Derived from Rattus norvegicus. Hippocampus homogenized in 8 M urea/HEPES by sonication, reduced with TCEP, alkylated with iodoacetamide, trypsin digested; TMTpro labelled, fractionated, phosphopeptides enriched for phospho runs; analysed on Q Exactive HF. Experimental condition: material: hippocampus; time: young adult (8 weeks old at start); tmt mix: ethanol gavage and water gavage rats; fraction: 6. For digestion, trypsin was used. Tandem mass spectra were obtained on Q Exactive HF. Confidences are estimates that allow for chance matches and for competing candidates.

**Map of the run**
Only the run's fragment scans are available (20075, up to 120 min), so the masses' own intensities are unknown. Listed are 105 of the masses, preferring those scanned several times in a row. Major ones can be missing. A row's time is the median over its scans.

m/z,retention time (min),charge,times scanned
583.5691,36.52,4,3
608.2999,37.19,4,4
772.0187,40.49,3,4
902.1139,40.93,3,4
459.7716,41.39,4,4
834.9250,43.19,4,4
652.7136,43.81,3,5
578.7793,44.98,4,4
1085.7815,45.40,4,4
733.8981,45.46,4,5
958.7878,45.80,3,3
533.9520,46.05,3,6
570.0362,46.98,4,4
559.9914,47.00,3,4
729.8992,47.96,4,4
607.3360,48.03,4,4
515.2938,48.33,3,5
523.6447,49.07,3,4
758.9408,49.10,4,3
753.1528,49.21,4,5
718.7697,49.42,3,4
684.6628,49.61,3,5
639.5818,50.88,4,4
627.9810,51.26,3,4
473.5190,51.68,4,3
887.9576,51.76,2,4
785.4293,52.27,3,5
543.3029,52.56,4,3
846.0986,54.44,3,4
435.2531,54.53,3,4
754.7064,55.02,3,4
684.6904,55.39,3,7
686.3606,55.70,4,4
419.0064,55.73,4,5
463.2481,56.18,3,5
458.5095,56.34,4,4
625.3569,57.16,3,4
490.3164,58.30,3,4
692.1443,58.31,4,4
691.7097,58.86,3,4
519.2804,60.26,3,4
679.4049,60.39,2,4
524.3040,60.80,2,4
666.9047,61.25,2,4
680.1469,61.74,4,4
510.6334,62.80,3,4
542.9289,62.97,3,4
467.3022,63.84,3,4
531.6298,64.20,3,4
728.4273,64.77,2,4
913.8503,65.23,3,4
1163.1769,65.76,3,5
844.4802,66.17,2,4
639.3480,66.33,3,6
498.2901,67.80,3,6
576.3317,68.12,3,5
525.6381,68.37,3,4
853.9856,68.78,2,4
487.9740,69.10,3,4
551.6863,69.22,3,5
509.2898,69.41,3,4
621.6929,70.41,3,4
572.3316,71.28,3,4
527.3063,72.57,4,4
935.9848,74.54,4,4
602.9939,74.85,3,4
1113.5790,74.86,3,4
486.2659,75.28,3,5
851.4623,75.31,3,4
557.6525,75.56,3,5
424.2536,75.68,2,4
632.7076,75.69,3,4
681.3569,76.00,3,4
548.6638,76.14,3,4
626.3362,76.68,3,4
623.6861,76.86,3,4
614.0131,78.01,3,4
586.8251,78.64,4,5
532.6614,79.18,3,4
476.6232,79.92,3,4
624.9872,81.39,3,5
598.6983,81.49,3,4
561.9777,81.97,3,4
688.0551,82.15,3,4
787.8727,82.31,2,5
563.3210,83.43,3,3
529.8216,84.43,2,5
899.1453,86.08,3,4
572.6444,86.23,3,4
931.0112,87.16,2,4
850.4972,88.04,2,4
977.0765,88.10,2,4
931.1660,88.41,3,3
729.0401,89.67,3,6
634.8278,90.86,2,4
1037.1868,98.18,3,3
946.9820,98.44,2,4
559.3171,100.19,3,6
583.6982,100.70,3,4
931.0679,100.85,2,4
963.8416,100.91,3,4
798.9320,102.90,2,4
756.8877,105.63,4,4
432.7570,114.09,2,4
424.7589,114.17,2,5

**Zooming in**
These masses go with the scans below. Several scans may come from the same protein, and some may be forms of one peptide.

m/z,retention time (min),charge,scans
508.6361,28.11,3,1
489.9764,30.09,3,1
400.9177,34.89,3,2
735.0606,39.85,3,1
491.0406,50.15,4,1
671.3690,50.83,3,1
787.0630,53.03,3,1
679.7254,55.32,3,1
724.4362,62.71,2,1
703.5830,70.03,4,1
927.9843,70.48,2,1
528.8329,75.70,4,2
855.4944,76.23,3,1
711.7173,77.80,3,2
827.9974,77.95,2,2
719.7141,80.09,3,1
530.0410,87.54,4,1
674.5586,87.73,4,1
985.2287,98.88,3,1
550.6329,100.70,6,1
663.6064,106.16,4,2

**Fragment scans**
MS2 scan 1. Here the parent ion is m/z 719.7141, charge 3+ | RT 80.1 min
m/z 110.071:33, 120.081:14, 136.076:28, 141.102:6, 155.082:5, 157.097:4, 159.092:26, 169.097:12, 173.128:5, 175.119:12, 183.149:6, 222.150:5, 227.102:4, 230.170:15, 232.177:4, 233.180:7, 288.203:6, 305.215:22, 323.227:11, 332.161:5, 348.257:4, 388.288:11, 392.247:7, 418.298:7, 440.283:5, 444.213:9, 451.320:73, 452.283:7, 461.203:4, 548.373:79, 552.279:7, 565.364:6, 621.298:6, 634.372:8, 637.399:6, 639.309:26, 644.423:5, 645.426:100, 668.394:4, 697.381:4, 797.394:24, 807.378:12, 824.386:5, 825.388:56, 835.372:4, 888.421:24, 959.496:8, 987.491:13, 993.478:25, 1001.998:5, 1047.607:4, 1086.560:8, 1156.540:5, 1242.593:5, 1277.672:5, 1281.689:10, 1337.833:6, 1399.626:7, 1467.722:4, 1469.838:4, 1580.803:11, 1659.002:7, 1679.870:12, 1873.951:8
Potential peptides:
1) [+304.2071]-SC[+57.0215]SWPAYEGGLPPK[+304.2071] (99%)
From: Alpha-N-acetylgalactosaminidase (Naga, Q66H12)
Interpreted peaks: [(136.076, "imm. Y"), (141.102, "internal PA-CO"), (159.092, "imm. W"), (169.097, "internal PA"), (305.215, "intact tag"), (332.161, "internal PAY"), (392.247, "b(1)"), (451.320, "y(1)"), (461.203, "internal PAYE"), (548.373, "y(2)"), (552.279, "b(2)"), (621.298, "b(3)-H2O"), (639.309, "b(3)"), (645.426, "y(3)"), (797.394, "a(4)"), (807.378, "b(4)-H2O"), (825.388, "b(4)"), (993.478, "b(6)"), (1156.540, "b(7)"), (1399.626, "b(10)")]

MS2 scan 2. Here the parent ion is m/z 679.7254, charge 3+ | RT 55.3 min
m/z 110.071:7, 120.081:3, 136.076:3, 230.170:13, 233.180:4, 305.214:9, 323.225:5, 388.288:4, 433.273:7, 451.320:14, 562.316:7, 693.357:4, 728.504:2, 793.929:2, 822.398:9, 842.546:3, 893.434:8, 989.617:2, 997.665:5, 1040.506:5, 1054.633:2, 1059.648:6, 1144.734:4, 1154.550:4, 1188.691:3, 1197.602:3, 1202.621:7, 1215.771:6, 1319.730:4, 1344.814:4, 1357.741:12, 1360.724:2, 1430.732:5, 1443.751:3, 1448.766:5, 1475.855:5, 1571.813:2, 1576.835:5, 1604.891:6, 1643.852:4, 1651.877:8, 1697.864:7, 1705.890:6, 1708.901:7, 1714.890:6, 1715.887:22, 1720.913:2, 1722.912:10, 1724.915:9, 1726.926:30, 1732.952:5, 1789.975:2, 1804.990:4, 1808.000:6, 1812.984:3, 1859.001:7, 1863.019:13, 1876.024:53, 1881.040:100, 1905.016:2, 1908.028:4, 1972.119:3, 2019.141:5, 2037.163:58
Potential peptides:
1) [+304.2071]-QEMEAFNK[+304.2071]K[+304.2071] (99%)
From: Spectrin beta chain, non-erythrocytic 2 (Sptbn2, Q9QWN8)
Interpreted peaks: [(120.081, "imm. F"), (305.214, "intact tag"), (433.273, "b(1)"), (451.320, "y(1)"), (562.316, "b(2)"), (693.357, "b(3)"), (793.929, "b(8)++"), (822.398, "b(4)"), (893.434, "b(5)"), (997.665, "y(3)"), (1040.506, "b(6)"), (1144.734, "y(4)"), (1154.550, "b(7)"), (1215.771, "y(5)"), (1344.814, "y(6)"), (1475.855, "y(7)"), (1604.891, "y(8)"), (2037.163, "precursor")]

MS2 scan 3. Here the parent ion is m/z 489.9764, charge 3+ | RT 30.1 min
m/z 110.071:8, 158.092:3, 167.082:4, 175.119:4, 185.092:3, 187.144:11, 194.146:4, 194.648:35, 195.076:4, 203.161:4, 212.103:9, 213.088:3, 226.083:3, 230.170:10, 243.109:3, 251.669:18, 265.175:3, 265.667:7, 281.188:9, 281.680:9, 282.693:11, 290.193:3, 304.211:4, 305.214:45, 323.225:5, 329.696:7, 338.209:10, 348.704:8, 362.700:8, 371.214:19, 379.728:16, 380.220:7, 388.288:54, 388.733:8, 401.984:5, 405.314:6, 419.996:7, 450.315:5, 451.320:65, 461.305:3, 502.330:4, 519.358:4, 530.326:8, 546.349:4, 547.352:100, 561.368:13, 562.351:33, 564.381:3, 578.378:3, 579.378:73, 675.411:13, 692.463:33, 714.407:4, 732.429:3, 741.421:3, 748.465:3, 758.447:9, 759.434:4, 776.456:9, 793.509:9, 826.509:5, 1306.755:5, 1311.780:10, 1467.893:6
Potential peptides:
1) K[+304.2071]NQTLQK[+304.2071] (70%)
2) [+304.2071]-KNQTLQK[+304.2071] (5%)
From: Spectrin beta chain, non-erythrocytic 2 (Sptbn2, Q9QWN8), if the peptide is right
Interpreted peaks (first sequence): [(243.109, "internal NQ"), (265.175, "b(2)-H2O++"), (265.667, "b(2)-NH3++"), (281.680, "y(2)-NH3++"), (290.193, "y(2)++"), (305.214, "intact tag"), (329.696, "b(3)-NH3++"), (338.209, "b(3)++"), (379.728, "b(4)-H2O++"), (380.220, "b(4)-NH3++"), (388.733, "b(4)++"), (405.314, "a(1)"), (451.320, "y(1)"), (519.358, "a(2)"), (530.326, "b(2)-NH3"), (547.352, "b(2)"), (561.368, "y(2)-H2O"), (562.351, "y(2)-NH3"), (579.378, "y(2)"), (675.411, "b(3)"), (692.463, "y(3)"), (748.465, "a(4)"), (758.447, "b(4)-H2O"), (759.434, "b(4)-NH3"), (776.456, "b(4)"), (793.509, "y(4)")]

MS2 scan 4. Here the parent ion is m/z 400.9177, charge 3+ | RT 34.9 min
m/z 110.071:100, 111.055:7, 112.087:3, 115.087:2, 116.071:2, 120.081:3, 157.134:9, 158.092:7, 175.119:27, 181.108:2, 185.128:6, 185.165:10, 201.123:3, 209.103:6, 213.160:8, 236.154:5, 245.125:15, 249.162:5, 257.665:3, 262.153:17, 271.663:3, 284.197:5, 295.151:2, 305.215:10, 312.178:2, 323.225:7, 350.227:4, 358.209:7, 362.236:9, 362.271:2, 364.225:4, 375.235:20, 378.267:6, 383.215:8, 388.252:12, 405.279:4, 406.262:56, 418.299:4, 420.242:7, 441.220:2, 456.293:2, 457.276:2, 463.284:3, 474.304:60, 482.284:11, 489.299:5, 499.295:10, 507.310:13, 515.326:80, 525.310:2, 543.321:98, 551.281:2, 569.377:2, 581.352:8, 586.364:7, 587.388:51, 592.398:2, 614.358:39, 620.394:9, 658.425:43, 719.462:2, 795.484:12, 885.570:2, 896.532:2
Potential peptides:
1) [+304.2071]-TTIVVAHR (85%)
2) [+304.2071]-TTLVVAHR (10%)
From: ATP-binding cassette sub-family B member 6 (Abcb6, O70595)
Interpreted peaks (first sequence): [(110.071, "imm. H"), (112.087, "imm. R-NH3"), (158.092, "y(1)-NH3"), (175.119, "y(1)"), (295.151, "y(2)-NH3"), (305.215, "intact tag"), (312.178, "y(2)"), (378.267, "a(1)"), (383.215, "y(3)"), (406.262, "b(1)"), (482.284, "y(4)"), (489.299, "b(2)-H2O"), (507.310, "b(2)"), (581.352, "y(5)"), (592.398, "a(3)"), (620.394, "b(3)"), (719.462, "b(4)"), (795.484, "y(7)")]
Probable second peptide in the scan: [+304.2071]-THAIVISR [z=3] - y(2) 262.153, y(3) 375.235, y(4) 474.304, b(2) 543.321, y(5) 587.388, b(3) 614.358, y(6) 658.425

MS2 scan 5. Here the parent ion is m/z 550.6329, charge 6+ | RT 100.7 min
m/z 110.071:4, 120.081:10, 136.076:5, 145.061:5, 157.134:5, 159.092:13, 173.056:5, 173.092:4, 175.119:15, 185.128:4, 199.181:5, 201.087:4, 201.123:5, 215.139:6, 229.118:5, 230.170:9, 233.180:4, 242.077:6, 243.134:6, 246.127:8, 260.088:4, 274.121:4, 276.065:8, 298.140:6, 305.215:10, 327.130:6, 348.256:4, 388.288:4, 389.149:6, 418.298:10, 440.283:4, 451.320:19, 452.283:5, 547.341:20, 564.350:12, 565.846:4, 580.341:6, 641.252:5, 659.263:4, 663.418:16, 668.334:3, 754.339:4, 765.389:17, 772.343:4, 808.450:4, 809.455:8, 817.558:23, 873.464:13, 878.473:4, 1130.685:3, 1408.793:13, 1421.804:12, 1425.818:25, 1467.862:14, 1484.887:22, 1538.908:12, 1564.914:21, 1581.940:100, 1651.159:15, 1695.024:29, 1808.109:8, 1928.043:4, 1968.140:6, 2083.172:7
Potential peptides:
1) DGSASGTTLLEALDC[+57.0215]ILPPTRPTDK[+304.2071]PLR (90%)
From: Elongation factor 1-alpha 1 (Eef1a1, P62630)
Interpreted peaks: [(145.061, "a(2)"), (157.134, "internal AL-CO"), (173.056, "b(2)"), (173.092, "internal EA-CO"), (175.119, "y(1)"), (185.128, "internal AL"), (201.087, "internal EA"), (201.123, "internal LD-CO"), (215.139, "internal TL"), (229.118, "internal LD"), (242.077, "b(3)-H2O"), (243.134, "internal LE"), (246.127, "internal C[+57.0215]I-CO"), (260.088, "b(3)"), (274.121, "internal C[+57.0215]I"), (276.065, "internal DC[+57.0215]"), (305.215, "intact tag"), (389.149, "internal LDC[+57.0215]"), (565.846, "y(7)++"), (659.263, "b(8)-H2O"), (668.334, "internal PTRPTD"), (772.343, "b(9)-H2O"), (817.558, "y(4)"), (1130.685, "y(7)"), (1467.862, "y(10)-NH3"), (1484.887, "y(10)"), (1564.914, "y(11)-NH3"), (1581.940, "y(11)"), (1695.024, "y(12)"), (1808.109, "y(13)"), (1968.140, "y(14)"), (2083.172, "y(15)")]

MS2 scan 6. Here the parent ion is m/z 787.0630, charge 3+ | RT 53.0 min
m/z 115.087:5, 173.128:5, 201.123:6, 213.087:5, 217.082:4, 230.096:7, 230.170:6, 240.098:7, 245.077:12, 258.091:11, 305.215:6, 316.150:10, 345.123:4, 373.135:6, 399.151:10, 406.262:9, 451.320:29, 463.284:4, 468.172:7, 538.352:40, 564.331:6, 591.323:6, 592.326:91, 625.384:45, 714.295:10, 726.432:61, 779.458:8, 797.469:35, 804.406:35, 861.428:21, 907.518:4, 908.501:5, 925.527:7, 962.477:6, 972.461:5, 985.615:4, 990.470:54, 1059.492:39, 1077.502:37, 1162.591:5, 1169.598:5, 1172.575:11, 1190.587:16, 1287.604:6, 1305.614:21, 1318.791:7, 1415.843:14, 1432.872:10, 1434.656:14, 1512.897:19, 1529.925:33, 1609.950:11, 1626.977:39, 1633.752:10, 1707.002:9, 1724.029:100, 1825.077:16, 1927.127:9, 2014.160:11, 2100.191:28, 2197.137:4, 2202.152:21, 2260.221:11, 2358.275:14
Potential peptides:
1) [+304.2071]-TGEPDGESLDEQATSSK[+304.2071] (99%)
From: CDC42 effector protein (Rho GTPase binding) 4 (Predicted), isoform CRA_a (Cdc42ep4, A0A8I5Y758)
Interpreted peaks: [(173.128, "internal SL-CO"), (201.123, "internal SL"), (213.087, "internal PD"), (217.082, "internal ES"), (245.077, "internal DE"), (305.215, "intact tag"), (316.150, "internal SLD"), (373.135, "internal DEQ"), (399.151, "internal GEPD"), (406.262, "b(1)"), (451.320, "y(1)"), (463.284, "b(2)"), (538.352, "y(2)"), (564.331, "a(3)"), (592.326, "b(3)"), (625.384, "y(3)"), (726.432, "y(4)"), (779.458, "y(5)-H2O"), (797.469, "y(5)"), (804.406, "b(5)"), (861.428, "b(6)"), (907.518, "y(6)-H2O"), (908.501, "y(6)-NH3"), (925.527, "y(6)"), (962.477, "a(7)"), (972.461, "b(7)-H2O"), (990.470, "b(7)"), (1059.492, "b(8)-H2O"), (1077.502, "b(8)"), (1162.591, "a(9)"), (1169.598, "y(8)"), (1172.575, "b(9)-H2O"), (1190.587, "b(9)"), (1287.604, "b(10)-H2O"), (1305.614, "b(10)"), (1434.656, "b(11)"), (1633.752, "b(13)")]

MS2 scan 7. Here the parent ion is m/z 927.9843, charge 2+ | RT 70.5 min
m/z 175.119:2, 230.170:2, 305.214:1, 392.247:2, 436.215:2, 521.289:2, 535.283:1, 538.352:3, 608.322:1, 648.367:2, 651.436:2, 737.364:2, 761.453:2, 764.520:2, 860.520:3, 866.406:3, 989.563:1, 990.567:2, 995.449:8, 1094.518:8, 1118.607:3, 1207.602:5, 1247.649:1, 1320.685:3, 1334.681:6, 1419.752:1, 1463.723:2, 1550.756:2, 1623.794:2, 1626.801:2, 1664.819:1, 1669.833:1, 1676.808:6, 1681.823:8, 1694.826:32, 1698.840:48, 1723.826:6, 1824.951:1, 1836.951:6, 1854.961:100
Potential peptides:
1) [+304.2071]-SESEEEVLLVSSSR (99%)
From: Diphosphoinositol polyphosphate phosphohydrolase 1 (Nudt3, Q566C7)
Interpreted peaks: [(175.119, "y(1)"), (305.214, "intact tag"), (392.247, "b(1)"), (436.215, "y(4)"), (521.289, "b(2)"), (535.283, "y(5)"), (608.322, "b(3)"), (648.367, "y(6)"), (737.364, "b(4)"), (761.453, "y(7)"), (860.520, "y(8)"), (866.406, "b(5)"), (989.563, "y(9)"), (990.567, "y(9) isotope"), (995.449, "b(6)"), (1094.518, "b(7)"), (1118.607, "y(10)"), (1207.602, "b(8)"), (1247.649, "y(11)"), (1320.685, "b(9)"), (1334.681, "y(12)"), (1419.752, "b(10)"), (1463.723, "y(13)"), (1854.961, "precursor")]

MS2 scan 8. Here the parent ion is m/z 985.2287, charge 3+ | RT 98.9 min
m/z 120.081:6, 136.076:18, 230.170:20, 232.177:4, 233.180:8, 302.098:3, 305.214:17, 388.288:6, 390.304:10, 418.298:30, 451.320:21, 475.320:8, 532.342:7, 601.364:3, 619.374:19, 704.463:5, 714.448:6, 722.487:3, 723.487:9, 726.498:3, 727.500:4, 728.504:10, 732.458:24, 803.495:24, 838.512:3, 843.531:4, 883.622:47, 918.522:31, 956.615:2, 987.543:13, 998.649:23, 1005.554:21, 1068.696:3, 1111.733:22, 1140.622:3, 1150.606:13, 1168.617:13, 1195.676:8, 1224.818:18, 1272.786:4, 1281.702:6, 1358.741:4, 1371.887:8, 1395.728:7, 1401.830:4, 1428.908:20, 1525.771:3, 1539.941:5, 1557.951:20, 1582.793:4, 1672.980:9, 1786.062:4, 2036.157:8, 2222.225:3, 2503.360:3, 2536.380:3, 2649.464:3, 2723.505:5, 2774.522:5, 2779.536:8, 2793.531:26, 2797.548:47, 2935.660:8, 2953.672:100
Potential peptides:
1) [+304.2071]-LGGSLADSYLDEGFLLDK[+304.2071]K[+304.2071] (99%)
From: T-complex protein 1 subunit beta (Cct2, Q5XIM9)
Interpreted peaks: [(120.081, "imm. F"), (136.076, "imm. Y"), (302.098, "internal DEG"), (305.214, "intact tag"), (390.304, "a(1)"), (418.298, "b(1)"), (451.320, "y(1)"), (475.320, "b(2)"), (532.342, "b(3)"), (601.364, "b(4)-H2O"), (619.374, "b(4)"), (704.463, "a(5)"), (714.448, "b(5)-H2O"), (732.458, "b(5)"), (803.495, "b(6)"), (883.622, "y(2)"), (918.522, "b(7)"), (987.543, "b(8)-H2O"), (998.649, "y(3)"), (1005.554, "b(8)"), (1111.733, "y(4)"), (1140.622, "a(9)"), (1150.606, "b(9)-H2O"), (1168.617, "b(9)"), (1224.818, "y(5)"), (1281.702, "b(10)"), (1371.887, "y(6)"), (1428.908, "y(7)"), (1525.771, "b(12)"), (1539.941, "y(8)-H2O"), (1557.951, "y(8)"), (1582.793, "b(13)"), (1672.980, "y(9)"), (1786.062, "y(10)"), (2036.157, "y(12)"), (2222.225, "y(14)"), (2503.360, "b(18)"), (2536.380, "y(18)"), (2953.672, "precursor")]

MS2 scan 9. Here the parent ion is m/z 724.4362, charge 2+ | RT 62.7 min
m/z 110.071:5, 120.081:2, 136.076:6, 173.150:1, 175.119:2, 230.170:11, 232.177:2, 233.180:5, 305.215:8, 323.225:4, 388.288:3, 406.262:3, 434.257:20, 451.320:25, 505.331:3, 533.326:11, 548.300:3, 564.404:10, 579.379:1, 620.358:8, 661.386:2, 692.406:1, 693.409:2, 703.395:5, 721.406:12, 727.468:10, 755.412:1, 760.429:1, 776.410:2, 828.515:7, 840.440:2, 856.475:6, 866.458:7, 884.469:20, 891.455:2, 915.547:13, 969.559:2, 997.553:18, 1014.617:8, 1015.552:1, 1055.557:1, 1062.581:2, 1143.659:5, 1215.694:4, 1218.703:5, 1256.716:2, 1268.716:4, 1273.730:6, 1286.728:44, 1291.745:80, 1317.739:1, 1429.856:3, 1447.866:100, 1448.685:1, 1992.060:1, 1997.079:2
Potential peptides:
1) [+304.2071]-EVSTYIK[+304.2071] (99%)
From: Elongation factor 1-alpha 1 (Eef1a1, P62630)
Interpreted peaks: [(136.076, "imm. Y"), (305.215, "intact tag"), (406.262, "a(1)"), (434.257, "b(1)"), (451.320, "y(1)"), (505.331, "a(2)"), (533.326, "b(2)"), (564.404, "y(2)"), (620.358, "b(3)"), (693.409, "a(4)"), (703.395, "b(4)-H2O"), (721.406, "b(4)"), (727.468, "y(3)"), (828.515, "y(4)"), (856.475, "a(5)"), (866.458, "b(5)-H2O"), (884.469, "b(5)"), (915.547, "y(5)"), (969.559, "a(6)"), (997.553, "b(6)"), (1014.617, "y(6)"), (1447.866, "precursor")]

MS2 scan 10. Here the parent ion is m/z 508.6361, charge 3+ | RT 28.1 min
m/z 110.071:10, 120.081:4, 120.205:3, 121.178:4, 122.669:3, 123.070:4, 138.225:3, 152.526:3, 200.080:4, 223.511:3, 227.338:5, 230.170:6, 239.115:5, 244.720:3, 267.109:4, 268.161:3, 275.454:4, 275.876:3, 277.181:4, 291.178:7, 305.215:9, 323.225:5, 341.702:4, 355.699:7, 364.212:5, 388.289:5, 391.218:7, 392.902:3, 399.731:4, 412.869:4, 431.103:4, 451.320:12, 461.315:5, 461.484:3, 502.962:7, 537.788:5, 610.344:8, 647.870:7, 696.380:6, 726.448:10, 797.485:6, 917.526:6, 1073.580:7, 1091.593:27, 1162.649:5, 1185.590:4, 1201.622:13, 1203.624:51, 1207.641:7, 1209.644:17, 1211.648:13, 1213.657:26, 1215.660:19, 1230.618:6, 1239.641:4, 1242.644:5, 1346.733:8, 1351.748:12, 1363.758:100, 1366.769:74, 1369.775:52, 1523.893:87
Potential peptides:
1) [+304.2071]-RHEAFQK[+304.2071] (90%)
From: Spectrin beta chain, non-erythrocytic 2 (Sptbn2, Q9QWN8)
Interpreted peaks: [(110.071, "imm. H"), (120.081, "imm. F"), (291.178, "b(2)-NH3++"), (305.215, "intact tag"), (355.699, "b(3)-NH3++"), (364.212, "b(3)++"), (391.218, "b(4)-NH3++"), (399.731, "b(4)++"), (451.320, "y(1)"), (461.315, "b(1)"), (502.962, "precursor-NH3+++"), (726.448, "y(3)"), (797.485, "y(4)"), (1073.580, "b(6)"), (1523.893, "precursor")]

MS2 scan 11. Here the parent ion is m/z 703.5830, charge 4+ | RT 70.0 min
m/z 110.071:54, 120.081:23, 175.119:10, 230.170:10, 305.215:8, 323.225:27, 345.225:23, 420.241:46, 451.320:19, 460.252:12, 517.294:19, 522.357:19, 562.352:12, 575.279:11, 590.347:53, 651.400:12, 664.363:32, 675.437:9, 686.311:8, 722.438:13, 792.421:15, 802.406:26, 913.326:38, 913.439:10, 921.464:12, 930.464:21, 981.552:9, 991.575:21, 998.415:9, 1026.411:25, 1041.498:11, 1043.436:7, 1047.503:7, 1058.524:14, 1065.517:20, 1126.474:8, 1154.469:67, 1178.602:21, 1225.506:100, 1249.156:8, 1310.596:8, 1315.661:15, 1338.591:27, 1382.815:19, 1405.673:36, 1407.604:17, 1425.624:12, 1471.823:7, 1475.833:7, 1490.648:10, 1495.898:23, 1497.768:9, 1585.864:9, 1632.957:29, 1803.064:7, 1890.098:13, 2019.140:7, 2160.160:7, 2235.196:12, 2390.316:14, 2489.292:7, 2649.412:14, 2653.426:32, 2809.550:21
Potential peptides:
1) HC[+57.0215]AYEHDIQALSTQVQQVQDDGLR (99%)
From: Spectrin beta chain, non-erythrocytic 2 (Sptbn2, Q9QWN8)
Interpreted peaks: [(110.071, "imm. H"), (175.119, "y(1)"), (345.225, "y(3)"), (460.252, "y(4)"), (575.279, "y(5)"), (686.311, "y(6)-NH3"), (802.406, "y(7)"), (913.326, "b(7)"), (913.439, "y(8)-NH3"), (930.464, "y(8)"), (998.415, "a(8)"), (1026.411, "b(8)"), (1041.498, "y(9)-NH3"), (1058.524, "y(9)"), (1126.474, "a(9)"), (1154.469, "b(9)"), (1225.506, "b(10)"), (1310.596, "b(23)-NH3++"), (1338.591, "b(11)"), (1407.604, "b(12)-H2O"), (1425.624, "b(12)")]

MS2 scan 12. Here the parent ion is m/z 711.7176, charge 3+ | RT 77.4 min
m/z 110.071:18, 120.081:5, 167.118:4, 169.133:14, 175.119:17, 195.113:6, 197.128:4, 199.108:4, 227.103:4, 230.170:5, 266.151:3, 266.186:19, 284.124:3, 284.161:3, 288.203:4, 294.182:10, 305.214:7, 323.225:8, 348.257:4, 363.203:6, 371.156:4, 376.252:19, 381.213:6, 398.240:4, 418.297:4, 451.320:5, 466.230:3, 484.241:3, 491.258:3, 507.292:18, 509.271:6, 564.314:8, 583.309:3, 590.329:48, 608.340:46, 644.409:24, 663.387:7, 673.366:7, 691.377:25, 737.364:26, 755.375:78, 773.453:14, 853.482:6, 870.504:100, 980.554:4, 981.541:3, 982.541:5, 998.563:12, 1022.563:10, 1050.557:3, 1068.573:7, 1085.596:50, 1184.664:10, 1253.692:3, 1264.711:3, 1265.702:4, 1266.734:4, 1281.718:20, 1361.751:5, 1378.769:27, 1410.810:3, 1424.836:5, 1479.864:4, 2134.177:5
Potential peptides:
1) [+304.2071]-AMTM[+15.9949]PPVSQPEGSIVLR (99%)
From: Spectrin beta chain, non-erythrocytic 2 (Sptbn2, Q9QWN8)
Interpreted peaks: [(167.118, "internal PP-CO"), (169.133, "internal PV-CO"), (175.119, "y(1)"), (195.113, "internal PP"), (197.128, "internal PV"), (199.108, "internal PE-CO"), (227.103, "internal PE"), (266.151, "internal PVS-H2O"), (284.124, "internal PEG"), (284.161, "internal PVS"), (288.203, "y(2)"), (294.182, "internal PPV"), (305.214, "intact tag"), (348.257, "a(1)"), (371.156, "internal PEGS"), (376.252, "b(1)"), (381.213, "internal PPVS"), (484.241, "internal PEGSI"), (507.292, "b(2)"), (509.271, "y(14)+++"), (583.309, "internal PEGSIV"), (590.329, "b(3)-H2O"), (608.340, "b(3)"), (644.409, "y(6)"), (691.377, "b(4)-CH4SO"), (737.364, "b(4)-H2O"), (755.375, "b(4)"), (773.453, "y(7)"), (853.482, "y(8)-NH3"), (870.504, "y(8)"), (980.554, "y(9)-H2O"), (981.541, "y(9)-NH3"), (998.563, "y(9)"), (1068.573, "y(10)-NH3"), (1085.596, "y(10)"), (1184.664, "y(11)"), (1281.718, "y(12)"), (1361.751, "y(13)-NH3"), (1378.769, "y(13)")]

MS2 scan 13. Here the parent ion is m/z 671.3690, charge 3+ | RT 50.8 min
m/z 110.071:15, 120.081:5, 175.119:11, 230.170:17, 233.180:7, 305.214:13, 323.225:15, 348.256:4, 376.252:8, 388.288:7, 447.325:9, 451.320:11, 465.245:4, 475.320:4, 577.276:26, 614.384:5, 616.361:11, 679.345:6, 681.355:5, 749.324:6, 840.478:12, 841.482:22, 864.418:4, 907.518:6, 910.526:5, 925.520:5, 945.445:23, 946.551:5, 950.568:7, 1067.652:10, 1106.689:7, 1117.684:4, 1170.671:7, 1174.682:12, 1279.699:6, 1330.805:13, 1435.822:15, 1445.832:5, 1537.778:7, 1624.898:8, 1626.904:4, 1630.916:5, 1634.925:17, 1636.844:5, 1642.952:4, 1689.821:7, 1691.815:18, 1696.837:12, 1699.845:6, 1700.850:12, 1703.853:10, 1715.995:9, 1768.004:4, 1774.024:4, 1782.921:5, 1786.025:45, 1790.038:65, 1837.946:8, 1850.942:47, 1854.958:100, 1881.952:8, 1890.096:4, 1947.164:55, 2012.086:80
Potential peptides:
1) [+304.2071]-AVC[+57.0215]K[+304.2071]PVGDIC[+57.0215]ER (90%)
From: PDZ domain-containing protein 2 (Pdzd2, Q9QZR8)
Interpreted peaks: [(175.119, "y(1)"), (305.214, "intact tag"), (348.256, "a(1)"), (376.252, "b(1)"), (447.325, "a(2)"), (475.320, "b(2)"), (577.276, "y(4)"), (749.324, "y(6)"), (945.445, "y(8)"), (1067.652, "b(4)"), (1435.822, "b(8)"), (1537.778, "y(10)"), (1636.844, "y(11)"), (2012.086, "precursor")]

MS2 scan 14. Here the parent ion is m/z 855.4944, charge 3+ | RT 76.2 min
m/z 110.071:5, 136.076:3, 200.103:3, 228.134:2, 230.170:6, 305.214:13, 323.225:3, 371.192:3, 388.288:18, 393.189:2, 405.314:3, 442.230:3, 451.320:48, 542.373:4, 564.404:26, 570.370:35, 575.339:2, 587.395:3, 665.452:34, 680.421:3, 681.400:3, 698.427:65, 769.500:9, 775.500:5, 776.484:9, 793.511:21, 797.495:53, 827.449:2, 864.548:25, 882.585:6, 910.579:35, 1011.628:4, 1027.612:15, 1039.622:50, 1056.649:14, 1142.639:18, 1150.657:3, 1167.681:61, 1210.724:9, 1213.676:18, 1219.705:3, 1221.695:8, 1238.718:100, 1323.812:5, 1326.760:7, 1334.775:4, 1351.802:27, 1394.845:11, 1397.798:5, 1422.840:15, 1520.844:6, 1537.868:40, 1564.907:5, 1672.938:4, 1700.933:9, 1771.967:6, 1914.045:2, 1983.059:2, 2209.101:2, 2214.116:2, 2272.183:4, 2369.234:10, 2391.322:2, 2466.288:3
Potential peptides:
1) K[+304.2071]HQVLEQALADYAQTIK[+304.2071] (99%)
From: Spectrin beta chain, non-erythrocytic 2 (Sptbn2, Q9QWN8)
Interpreted peaks: [(110.071, "imm. H"), (136.076, "imm. Y"), (200.103, "internal QA"), (228.134, "internal QV"), (305.214, "intact tag"), (371.192, "internal LEQ"), (405.314, "a(1)"), (442.230, "internal LEQA"), (451.320, "y(1)"), (542.373, "a(2)"), (564.404, "y(2)"), (570.370, "b(2)"), (575.339, "b(7)-H2O++"), (665.452, "y(3)"), (680.421, "b(3)-H2O"), (681.400, "b(3)-NH3"), (698.427, "b(3)"), (769.500, "a(4)"), (775.500, "y(4)-H2O"), (776.484, "y(4)-NH3"), (793.511, "y(4)"), (797.495, "b(4)"), (864.548, "y(5)"), (882.585, "a(5)"), (910.579, "b(5)"), (1011.628, "a(6)"), (1027.612, "y(6)"), (1039.622, "b(6)"), (1142.639, "y(7)"), (1150.657, "b(7)-NH3"), (1167.681, "b(7)"), (1210.724, "a(8)"), (1213.676, "y(8)"), (1221.695, "b(8)-NH3"), (1238.718, "b(8)"), (1323.812, "a(9)"), (1326.760, "y(9)"), (1334.775, "b(9)-NH3"), (1351.802, "b(9)"), (1394.845, "a(10)"), (1397.798, "y(10)"), (1422.840, "b(10)"), (1520.844, "b(11)-NH3"), (1537.868, "b(11)"), (1672.938, "a(12)"), (1700.933, "b(12)"), (1771.967, "b(13)"), (1983.059, "b(15)-H2O")]

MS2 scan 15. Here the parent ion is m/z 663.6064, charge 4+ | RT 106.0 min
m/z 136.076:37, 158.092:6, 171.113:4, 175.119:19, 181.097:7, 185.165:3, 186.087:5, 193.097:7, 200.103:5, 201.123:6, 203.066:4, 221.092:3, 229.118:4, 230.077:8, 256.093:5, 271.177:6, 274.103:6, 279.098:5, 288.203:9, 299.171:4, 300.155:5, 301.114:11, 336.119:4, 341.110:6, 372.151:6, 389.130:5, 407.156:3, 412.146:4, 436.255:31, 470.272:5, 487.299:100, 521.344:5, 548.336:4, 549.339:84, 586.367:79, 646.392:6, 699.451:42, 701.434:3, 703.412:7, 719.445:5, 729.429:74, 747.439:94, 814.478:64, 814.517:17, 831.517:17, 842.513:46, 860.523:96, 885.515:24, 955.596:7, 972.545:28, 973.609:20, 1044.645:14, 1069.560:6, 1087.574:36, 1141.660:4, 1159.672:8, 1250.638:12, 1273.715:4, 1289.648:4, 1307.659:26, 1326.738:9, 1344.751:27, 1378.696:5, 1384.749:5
Potential peptides:
1) [+304.2071]-MLPTIIADNAGYDSADLVAQLR (99%)
From: T-complex protein 1 subunit beta (Cct2, Q5XIM9)
Interpreted peaks: [(136.076, "imm. Y"), (158.092, "y(1)-NH3"), (171.113, "internal VA"), (175.119, "y(1)"), (186.087, "internal NA"), (193.097, "internal GY-CO"), (200.103, "internal AQ"), (201.123, "internal DL-CO"), (203.066, "internal DS"), (221.092, "internal GY"), (229.118, "internal DL"), (230.077, "internal DN"), (256.093, "internal DSA-H2O"), (271.177, "y(2)-NH3"), (274.103, "internal DSA"), (279.098, "internal YD"), (288.203, "y(2)"), (299.171, "internal VAQ"), (300.155, "internal IAD"), (301.114, "internal ADN"), (336.119, "internal GYD"), (372.151, "internal ADNA"), (389.130, "internal DSAD"), (407.156, "internal AGYD"), (436.255, "b(1)"), (470.272, "y(4)-NH3"), (487.299, "y(4)"), (521.344, "a(2)"), (549.339, "b(2)"), (586.367, "y(5)"), (646.392, "b(3)"), (699.451, "y(6)"), (719.445, "a(4)"), (729.429, "b(4)-H2O"), (747.439, "b(4)"), (814.478, "y(7)"), (842.513, "b(5)-H2O"), (860.523, "b(5)"), (885.515, "y(8)"), (955.596, "b(6)-H2O"), (972.545, "y(9)"), (973.609, "b(6)"), (1044.645, "b(7)"), (1069.560, "y(10)-H2O"), (1087.574, "y(10)"), (1141.660, "b(8)-H2O"), (1159.672, "b(8)"), (1250.638, "y(11)"), (1273.715, "b(9)"), (1289.648, "y(12)-H2O"), (1307.659, "y(12)"), (1326.738, "b(10)-H2O"), (1344.751, "b(10)"), (1378.696, "y(13)"), (1384.749, "b(11)-NH3")]

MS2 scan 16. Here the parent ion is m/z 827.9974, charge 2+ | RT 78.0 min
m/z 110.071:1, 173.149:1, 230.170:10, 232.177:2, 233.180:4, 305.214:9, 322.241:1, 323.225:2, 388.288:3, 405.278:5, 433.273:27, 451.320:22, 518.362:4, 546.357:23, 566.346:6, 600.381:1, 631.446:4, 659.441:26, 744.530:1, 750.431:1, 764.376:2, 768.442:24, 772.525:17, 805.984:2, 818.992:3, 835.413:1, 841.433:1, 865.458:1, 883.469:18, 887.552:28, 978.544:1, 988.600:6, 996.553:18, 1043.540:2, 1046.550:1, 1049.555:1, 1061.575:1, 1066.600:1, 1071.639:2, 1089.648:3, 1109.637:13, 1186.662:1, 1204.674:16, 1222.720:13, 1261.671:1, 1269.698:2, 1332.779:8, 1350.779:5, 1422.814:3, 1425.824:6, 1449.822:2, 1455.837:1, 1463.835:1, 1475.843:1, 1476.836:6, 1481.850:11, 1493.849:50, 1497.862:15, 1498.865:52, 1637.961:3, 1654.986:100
Potential peptides:
1) [+304.2071]-QLLLDTTDK[+304.2071] (99%)
From: Spectrin beta chain, non-erythrocytic 2 (Sptbn2, Q9QWN8)
Interpreted peaks: [(305.214, "intact tag"), (405.278, "a(1)"), (433.273, "b(1)"), (451.320, "y(1)"), (518.362, "a(2)"), (546.357, "b(2)"), (566.346, "y(2)"), (631.446, "a(3)"), (659.441, "b(3)"), (744.530, "a(4)"), (750.431, "y(4)-H2O"), (768.442, "y(4)"), (772.525, "b(4)"), (818.992, "precursor-H2O++"), (865.458, "y(5)-H2O"), (883.469, "y(5)"), (887.552, "b(5)"), (978.544, "y(6)-H2O"), (988.600, "b(6)"), (996.553, "y(6)"), (1071.639, "b(7)-H2O"), (1089.648, "b(7)"), (1109.637, "y(7)"), (1186.662, "b(8)-H2O"), (1204.674, "b(8)"), (1222.720, "y(8)"), (1654.986, "precursor")]

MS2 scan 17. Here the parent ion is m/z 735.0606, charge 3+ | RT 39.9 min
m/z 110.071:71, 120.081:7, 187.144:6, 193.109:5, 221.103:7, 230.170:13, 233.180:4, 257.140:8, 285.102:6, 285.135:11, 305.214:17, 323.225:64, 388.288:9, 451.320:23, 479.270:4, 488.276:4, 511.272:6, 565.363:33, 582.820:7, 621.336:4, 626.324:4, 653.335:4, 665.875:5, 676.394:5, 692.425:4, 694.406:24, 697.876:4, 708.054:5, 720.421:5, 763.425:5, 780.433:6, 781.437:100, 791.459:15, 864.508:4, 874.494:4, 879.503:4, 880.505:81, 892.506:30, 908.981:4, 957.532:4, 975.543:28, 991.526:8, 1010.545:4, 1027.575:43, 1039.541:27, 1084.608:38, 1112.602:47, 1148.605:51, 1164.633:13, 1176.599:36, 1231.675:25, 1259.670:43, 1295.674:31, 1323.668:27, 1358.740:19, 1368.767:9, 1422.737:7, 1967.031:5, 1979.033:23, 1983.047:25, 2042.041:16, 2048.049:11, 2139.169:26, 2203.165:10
Potential peptides:
1) [+304.2071]-TLSNATM[+15.9949]HFVSENK[+304.2071] (99%)
From: CYFIP related Rac1 interactor A (Cyria, A6HAQ2)
Interpreted peaks: [(110.071, "imm. H"), (120.081, "imm. F"), (257.140, "internal HF-CO"), (285.102, "internal M[+15.9949]H"), (285.135, "internal HF"), (305.214, "intact tag"), (451.320, "y(1)"), (565.363, "y(2)"), (582.820, "y(7)++"), (653.335, "b(9)-H2O++"), (676.394, "y(3)-H2O"), (692.425, "a(4)"), (694.406, "y(3)"), (720.421, "b(4)"), (763.425, "y(4)-H2O"), (781.437, "y(4)"), (791.459, "b(5)"), (864.508, "a(6)"), (874.494, "b(6)-H2O"), (880.505, "y(5)"), (892.506, "b(6)"), (975.543, "b(7)-CH4SO"), (1010.545, "y(6)-NH3"), (1027.575, "y(6)"), (1039.541, "b(7)"), (1112.602, "b(8)-CH4SO"), (1148.605, "a(8)"), (1164.633, "y(7)"), (1176.599, "b(8)"), (1259.670, "b(9)-CH4SO"), (1295.674, "a(9)"), (1323.668, "b(9)"), (1358.740, "b(10)-CH4SO"), (1422.737, "b(10)"), (2203.165, "precursor")]

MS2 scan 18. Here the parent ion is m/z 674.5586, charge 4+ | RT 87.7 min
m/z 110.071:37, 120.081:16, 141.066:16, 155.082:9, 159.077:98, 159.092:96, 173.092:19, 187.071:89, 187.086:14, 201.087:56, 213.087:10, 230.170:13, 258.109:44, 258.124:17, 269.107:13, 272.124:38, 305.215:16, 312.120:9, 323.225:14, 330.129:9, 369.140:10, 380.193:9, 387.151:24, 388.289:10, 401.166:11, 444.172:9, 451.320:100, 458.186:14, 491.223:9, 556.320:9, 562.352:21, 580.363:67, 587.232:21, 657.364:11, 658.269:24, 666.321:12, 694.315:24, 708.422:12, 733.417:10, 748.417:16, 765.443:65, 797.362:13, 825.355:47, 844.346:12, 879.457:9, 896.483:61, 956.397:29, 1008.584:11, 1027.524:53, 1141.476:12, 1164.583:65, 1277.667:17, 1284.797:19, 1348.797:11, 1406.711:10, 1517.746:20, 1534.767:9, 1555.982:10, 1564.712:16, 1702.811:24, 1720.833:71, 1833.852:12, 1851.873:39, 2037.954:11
Potential peptides:
1) DAAEAEAWMGEQELHMMGQEK[+304.2071] (99%)
From: Spectrin beta chain, non-erythrocytic 2 (Sptbn2, Q9QWN8)
Interpreted peaks: [(110.071, "imm. H"), (159.077, "a(2)"), (159.092, "imm. W"), (173.092, "internal AE-CO"), (187.071, "b(2)"), (201.087, "internal AE"), (258.109, "b(3)"), (258.124, "internal AW"), (269.107, "internal HM"), (272.124, "internal AAE"), (305.215, "intact tag"), (312.120, "internal EAE-H2O"), (330.129, "internal EAE"), (369.140, "b(4)-H2O"), (380.193, "internal ELH"), (387.151, "b(4)"), (401.166, "internal AEAE"), (444.172, "internal GEQE"), (451.320, "y(1)"), (458.186, "b(5)"), (562.352, "y(2)-H2O"), (580.363, "y(2)"), (587.232, "b(6)"), (658.269, "b(7)"), (708.422, "y(3)"), (748.417, "y(4)-NH3"), (765.443, "y(4)"), (844.346, "b(8)"), (879.457, "y(5)-NH3"), (896.483, "y(5)"), (1027.524, "y(6)"), (1164.583, "y(7)"), (1277.667, "y(8)"), (1406.711, "y(9)"), (1517.746, "y(10)-NH3"), (1534.767, "y(10)"), (1702.811, "y(12)-H2O"), (1720.833, "y(12)"), (1833.852, "y(13)-H2O"), (1851.873, "y(13)"), (2037.954, "y(14)")]

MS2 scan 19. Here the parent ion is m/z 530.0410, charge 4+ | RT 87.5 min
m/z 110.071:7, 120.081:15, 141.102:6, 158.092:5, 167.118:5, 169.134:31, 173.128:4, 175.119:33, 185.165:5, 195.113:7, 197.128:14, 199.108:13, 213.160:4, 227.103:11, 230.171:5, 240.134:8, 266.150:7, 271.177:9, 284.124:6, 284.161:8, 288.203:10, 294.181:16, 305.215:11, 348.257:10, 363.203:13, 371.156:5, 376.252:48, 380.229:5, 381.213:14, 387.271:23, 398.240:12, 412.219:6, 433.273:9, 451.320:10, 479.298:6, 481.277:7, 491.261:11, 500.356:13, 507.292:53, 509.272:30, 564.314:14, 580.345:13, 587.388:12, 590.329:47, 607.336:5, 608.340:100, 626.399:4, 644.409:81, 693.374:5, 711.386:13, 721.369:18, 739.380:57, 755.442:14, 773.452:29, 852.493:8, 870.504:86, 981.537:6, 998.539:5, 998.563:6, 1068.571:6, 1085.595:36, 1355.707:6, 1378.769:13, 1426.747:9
Relative to scan 12, this peptide measures about 16.00 Da lighter. Shared peaks include that scan's y(1), y(2), y(6), y(7), y(8), y(9), y(10) and y(13). Moved by the same mass: scan 12's b(4) to 739.380.
Potential peptides:
1) [+304.2071]-AMTMPPVSQPEGSIVLR (99%)
From: Spectrin beta chain, non-erythrocytic 2 (Sptbn2, Q9QWN8)
Interpreted peaks: [(158.092, "y(1)-NH3"), (167.118, "internal PP-CO"), (169.134, "internal PV-CO"), (175.119, "y(1)"), (185.165, "internal IV-CO"), (195.113, "internal PP"), (197.128, "internal PV"), (199.108, "internal PE-CO"), (213.160, "internal IV"), (227.103, "internal PE"), (266.150, "internal PVS-H2O"), (271.177, "y(2)-NH3"), (284.124, "internal PEG"), (284.161, "internal PVS"), (288.203, "y(2)"), (294.181, "internal PPV"), (305.215, "intact tag"), (348.257, "a(1)"), (371.156, "internal PEGS"), (376.252, "b(1)"), (381.213, "internal PPVS"), (387.271, "y(3)"), (412.219, "internal PVSQ"), (479.298, "a(2)"), (500.356, "y(4)"), (507.292, "b(2)"), (509.272, "internal PPVSQ"), (580.345, "a(3)"), (587.388, "y(5)"), (590.329, "b(3)-H2O"), (608.340, "b(3)"), (626.399, "y(6)-H2O"), (644.409, "y(6)"), (711.386, "a(4)"), (721.369, "b(4)-H2O"), (739.380, "b(4)"), (755.442, "y(7)-H2O"), (773.452, "y(7)"), (852.493, "y(8)-H2O"), (870.504, "y(8)"), (981.537, "y(9)-NH3"), (998.563, "y(9)"), (1068.571, "y(10)-NH3"), (1085.595, "y(10)"), (1378.769, "y(13)")]

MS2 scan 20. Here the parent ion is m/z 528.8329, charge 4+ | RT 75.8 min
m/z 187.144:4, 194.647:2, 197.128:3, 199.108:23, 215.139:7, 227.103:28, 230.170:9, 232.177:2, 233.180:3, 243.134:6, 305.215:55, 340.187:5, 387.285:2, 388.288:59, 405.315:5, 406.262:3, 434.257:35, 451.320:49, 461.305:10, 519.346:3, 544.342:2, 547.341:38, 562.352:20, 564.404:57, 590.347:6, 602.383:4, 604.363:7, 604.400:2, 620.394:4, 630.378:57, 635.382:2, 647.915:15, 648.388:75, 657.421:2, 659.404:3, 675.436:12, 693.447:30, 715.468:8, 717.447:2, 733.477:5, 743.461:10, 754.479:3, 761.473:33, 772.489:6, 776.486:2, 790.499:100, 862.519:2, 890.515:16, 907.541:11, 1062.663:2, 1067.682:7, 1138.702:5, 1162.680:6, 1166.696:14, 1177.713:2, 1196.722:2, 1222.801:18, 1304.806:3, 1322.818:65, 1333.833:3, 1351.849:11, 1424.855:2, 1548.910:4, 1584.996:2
Potential peptides:
1) [+304.2071]-ELTLEK[+304.2071]PELK[+304.2071] (99%)
From: Spectrin beta chain, non-erythrocytic 2 (Sptbn2, Q9QWN8)
Interpreted peaks: [(187.144, "internal LT-CO"), (197.128, "internal LT-H2O"), (199.108, "internal PE-CO"), (215.139, "internal LT"), (227.103, "internal PE"), (243.134, "internal LE"), (305.215, "intact tag"), (340.187, "internal PEL"), (406.262, "a(1)"), (434.257, "b(1)"), (451.320, "y(1)"), (519.346, "a(2)"), (544.342, "internal EK[+304.2071]-H2O"), (547.341, "b(2)"), (562.352, "internal EK[+304.2071]"), (564.404, "y(2)"), (620.394, "a(3)"), (630.378, "b(3)-H2O"), (648.388, "b(3)"), (659.404, "internal EK[+304.2071]P"), (675.436, "y(3)-H2O"), (693.447, "y(3)"), (733.477, "a(4)"), (743.461, "b(4)-H2O"), (761.473, "b(4)"), (772.489, "y(4)-H2O"), (776.486, "internal TLEK[+304.2071]"), (790.499, "y(4)"), (862.519, "a(5)"), (890.515, "b(5)"), (1222.801, "y(5)"), (1304.806, "b(6)-H2O"), (1322.818, "b(6)"), (1333.833, "y(6)-H2O"), (1351.849, "y(6)"), (1548.910, "b(8)")]

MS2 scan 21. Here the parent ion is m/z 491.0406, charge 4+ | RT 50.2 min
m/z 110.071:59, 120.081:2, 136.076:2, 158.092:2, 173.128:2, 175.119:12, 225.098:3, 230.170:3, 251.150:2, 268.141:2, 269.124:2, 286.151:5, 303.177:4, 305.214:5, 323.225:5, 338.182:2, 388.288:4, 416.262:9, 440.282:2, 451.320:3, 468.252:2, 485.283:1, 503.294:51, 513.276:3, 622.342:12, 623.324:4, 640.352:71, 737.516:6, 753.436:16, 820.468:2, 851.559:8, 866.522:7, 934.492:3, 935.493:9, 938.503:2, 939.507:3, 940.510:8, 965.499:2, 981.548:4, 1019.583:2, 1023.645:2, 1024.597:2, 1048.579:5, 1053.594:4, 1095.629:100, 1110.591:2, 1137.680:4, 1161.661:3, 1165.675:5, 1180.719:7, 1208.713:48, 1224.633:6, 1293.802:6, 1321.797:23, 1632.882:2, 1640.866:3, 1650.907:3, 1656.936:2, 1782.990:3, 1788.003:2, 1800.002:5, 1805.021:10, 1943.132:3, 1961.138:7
Potential peptides:
1) [+304.2071]-K[+304.2071]NEDLLHSIQR (99%)
From: Janus kinase and microtubule-interacting protein 1 (Jakmip1, Q3SWS9)
Interpreted peaks: [(110.071, "imm. H"), (158.092, "y(1)-NH3"), (175.119, "y(1)"), (225.098, "internal HS"), (251.150, "internal LH"), (286.151, "y(2)-NH3"), (303.177, "y(2)"), (305.214, "intact tag"), (338.182, "internal LHS"), (416.262, "y(3)"), (485.283, "y(4)-H2O"), (503.294, "y(4)"), (622.342, "y(5)-H2O"), (623.324, "y(5)-NH3"), (640.352, "y(5)"), (737.516, "b(1)"), (753.436, "y(6)"), (851.559, "b(2)"), (866.522, "y(7)"), (981.548, "y(8)"), (1095.629, "b(4)"), (1110.591, "y(9)"), (1180.719, "a(5)"), (1208.713, "b(5)"), (1224.633, "y(10)"), (1293.802, "a(6)"), (1321.797, "b(6)"), (1961.138, "precursor")]

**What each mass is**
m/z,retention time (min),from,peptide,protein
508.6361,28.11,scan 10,[+304.2071]-RHEAFQK[+304.2071],Sptbn2
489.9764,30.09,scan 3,K[+304.2071]NQTLQK[+304.2071] (uncertain),"Sptbn2, if the peptide is right"
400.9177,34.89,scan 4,[+304.2071]-TTIVVAHR,Abcb6
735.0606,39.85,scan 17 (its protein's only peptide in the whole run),[+304.2071]-TLSNATM[+15.9949]HFVSENK[+304.2071],Cyria (rests on one peptide)
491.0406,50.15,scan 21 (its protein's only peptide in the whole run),[+304.2071]-K[+304.2071]NEDLLHSIQR,Jakmip1 (rests on one peptide)
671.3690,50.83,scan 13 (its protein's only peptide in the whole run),[+304.2071]-AVC[+57.0215]K[+304.2071]PVGDIC[+57.0215]ER,Pdzd2 (rests on one peptide)
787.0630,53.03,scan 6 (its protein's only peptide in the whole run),[+304.2071]-TGEPDGESLDEQATSSK[+304.2071],Cdc42ep4 (rests on one peptide)
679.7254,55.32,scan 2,[+304.2071]-QEMEAFNK[+304.2071]K[+304.2071],Sptbn2
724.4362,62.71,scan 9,[+304.2071]-EVSTYIK[+304.2071],Eef1a1
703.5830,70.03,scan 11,HC[+57.0215]AYEHDIQALSTQVQQVQDDGLR,Sptbn2
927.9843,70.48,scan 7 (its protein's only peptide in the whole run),[+304.2071]-SESEEEVLLVSSSR,Nudt3 (rests on one peptide)
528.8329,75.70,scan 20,[+304.2071]-ELTLEK[+304.2071]PELK[+304.2071],Sptbn2
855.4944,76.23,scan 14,K[+304.2071]HQVLEQALADYAQTIK[+304.2071],Sptbn2
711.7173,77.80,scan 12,[+304.2071]-AMTM[+15.9949]PPVSQPEGSIVLR,Sptbn2
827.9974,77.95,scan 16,[+304.2071]-QLLLDTTDK[+304.2071],Sptbn2
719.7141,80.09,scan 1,[+304.2071]-SC[+57.0215]SWPAYEGGLPPK[+304.2071],Naga
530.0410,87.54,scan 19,[+304.2071]-AMTMPPVSQPEGSIVLR,Sptbn2
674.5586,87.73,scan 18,DAAEAEAWMGEQELHMMGQEK[+304.2071],Sptbn2
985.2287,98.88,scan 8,[+304.2071]-LGGSLADSYLDEGFLLDK[+304.2071]K[+304.2071],Cct2
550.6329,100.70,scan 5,DGSASGTTLLEALDC[+57.0215]ILPPTRPTDK[+304.2071]PLR,Eef1a1
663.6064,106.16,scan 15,[+304.2071]-MLPTIIADNAGYDSADLVAQLR,Cct2

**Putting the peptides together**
- Scans 2, 10, 11, 12, 14, 16, 18, 19 and 20: 8 peptides of Spectrin beta chain, non-erythrocytic 2 (Sptbn2, Q9QWN8). These scans cover residues 1342-1351, 1596-1616, 1629-1645, 1842-1865, 1901-1909, 2054-2060, 2229-2237 and 2352-2368 of its 2388 residues. Scan 3 may belong here too.
- Scans 5 and 9: 2 peptides of Elongation factor 1-alpha 1 (Eef1a1, P62630). These scans cover residues 173-179 and 220-247 of its 462 residues.
- Scans 8 and 15: 2 peptides of T-complex protein 1 subunit beta (Cct2, Q5XIM9). These scans cover residues 205-223 and 445-466 of its 535 residues.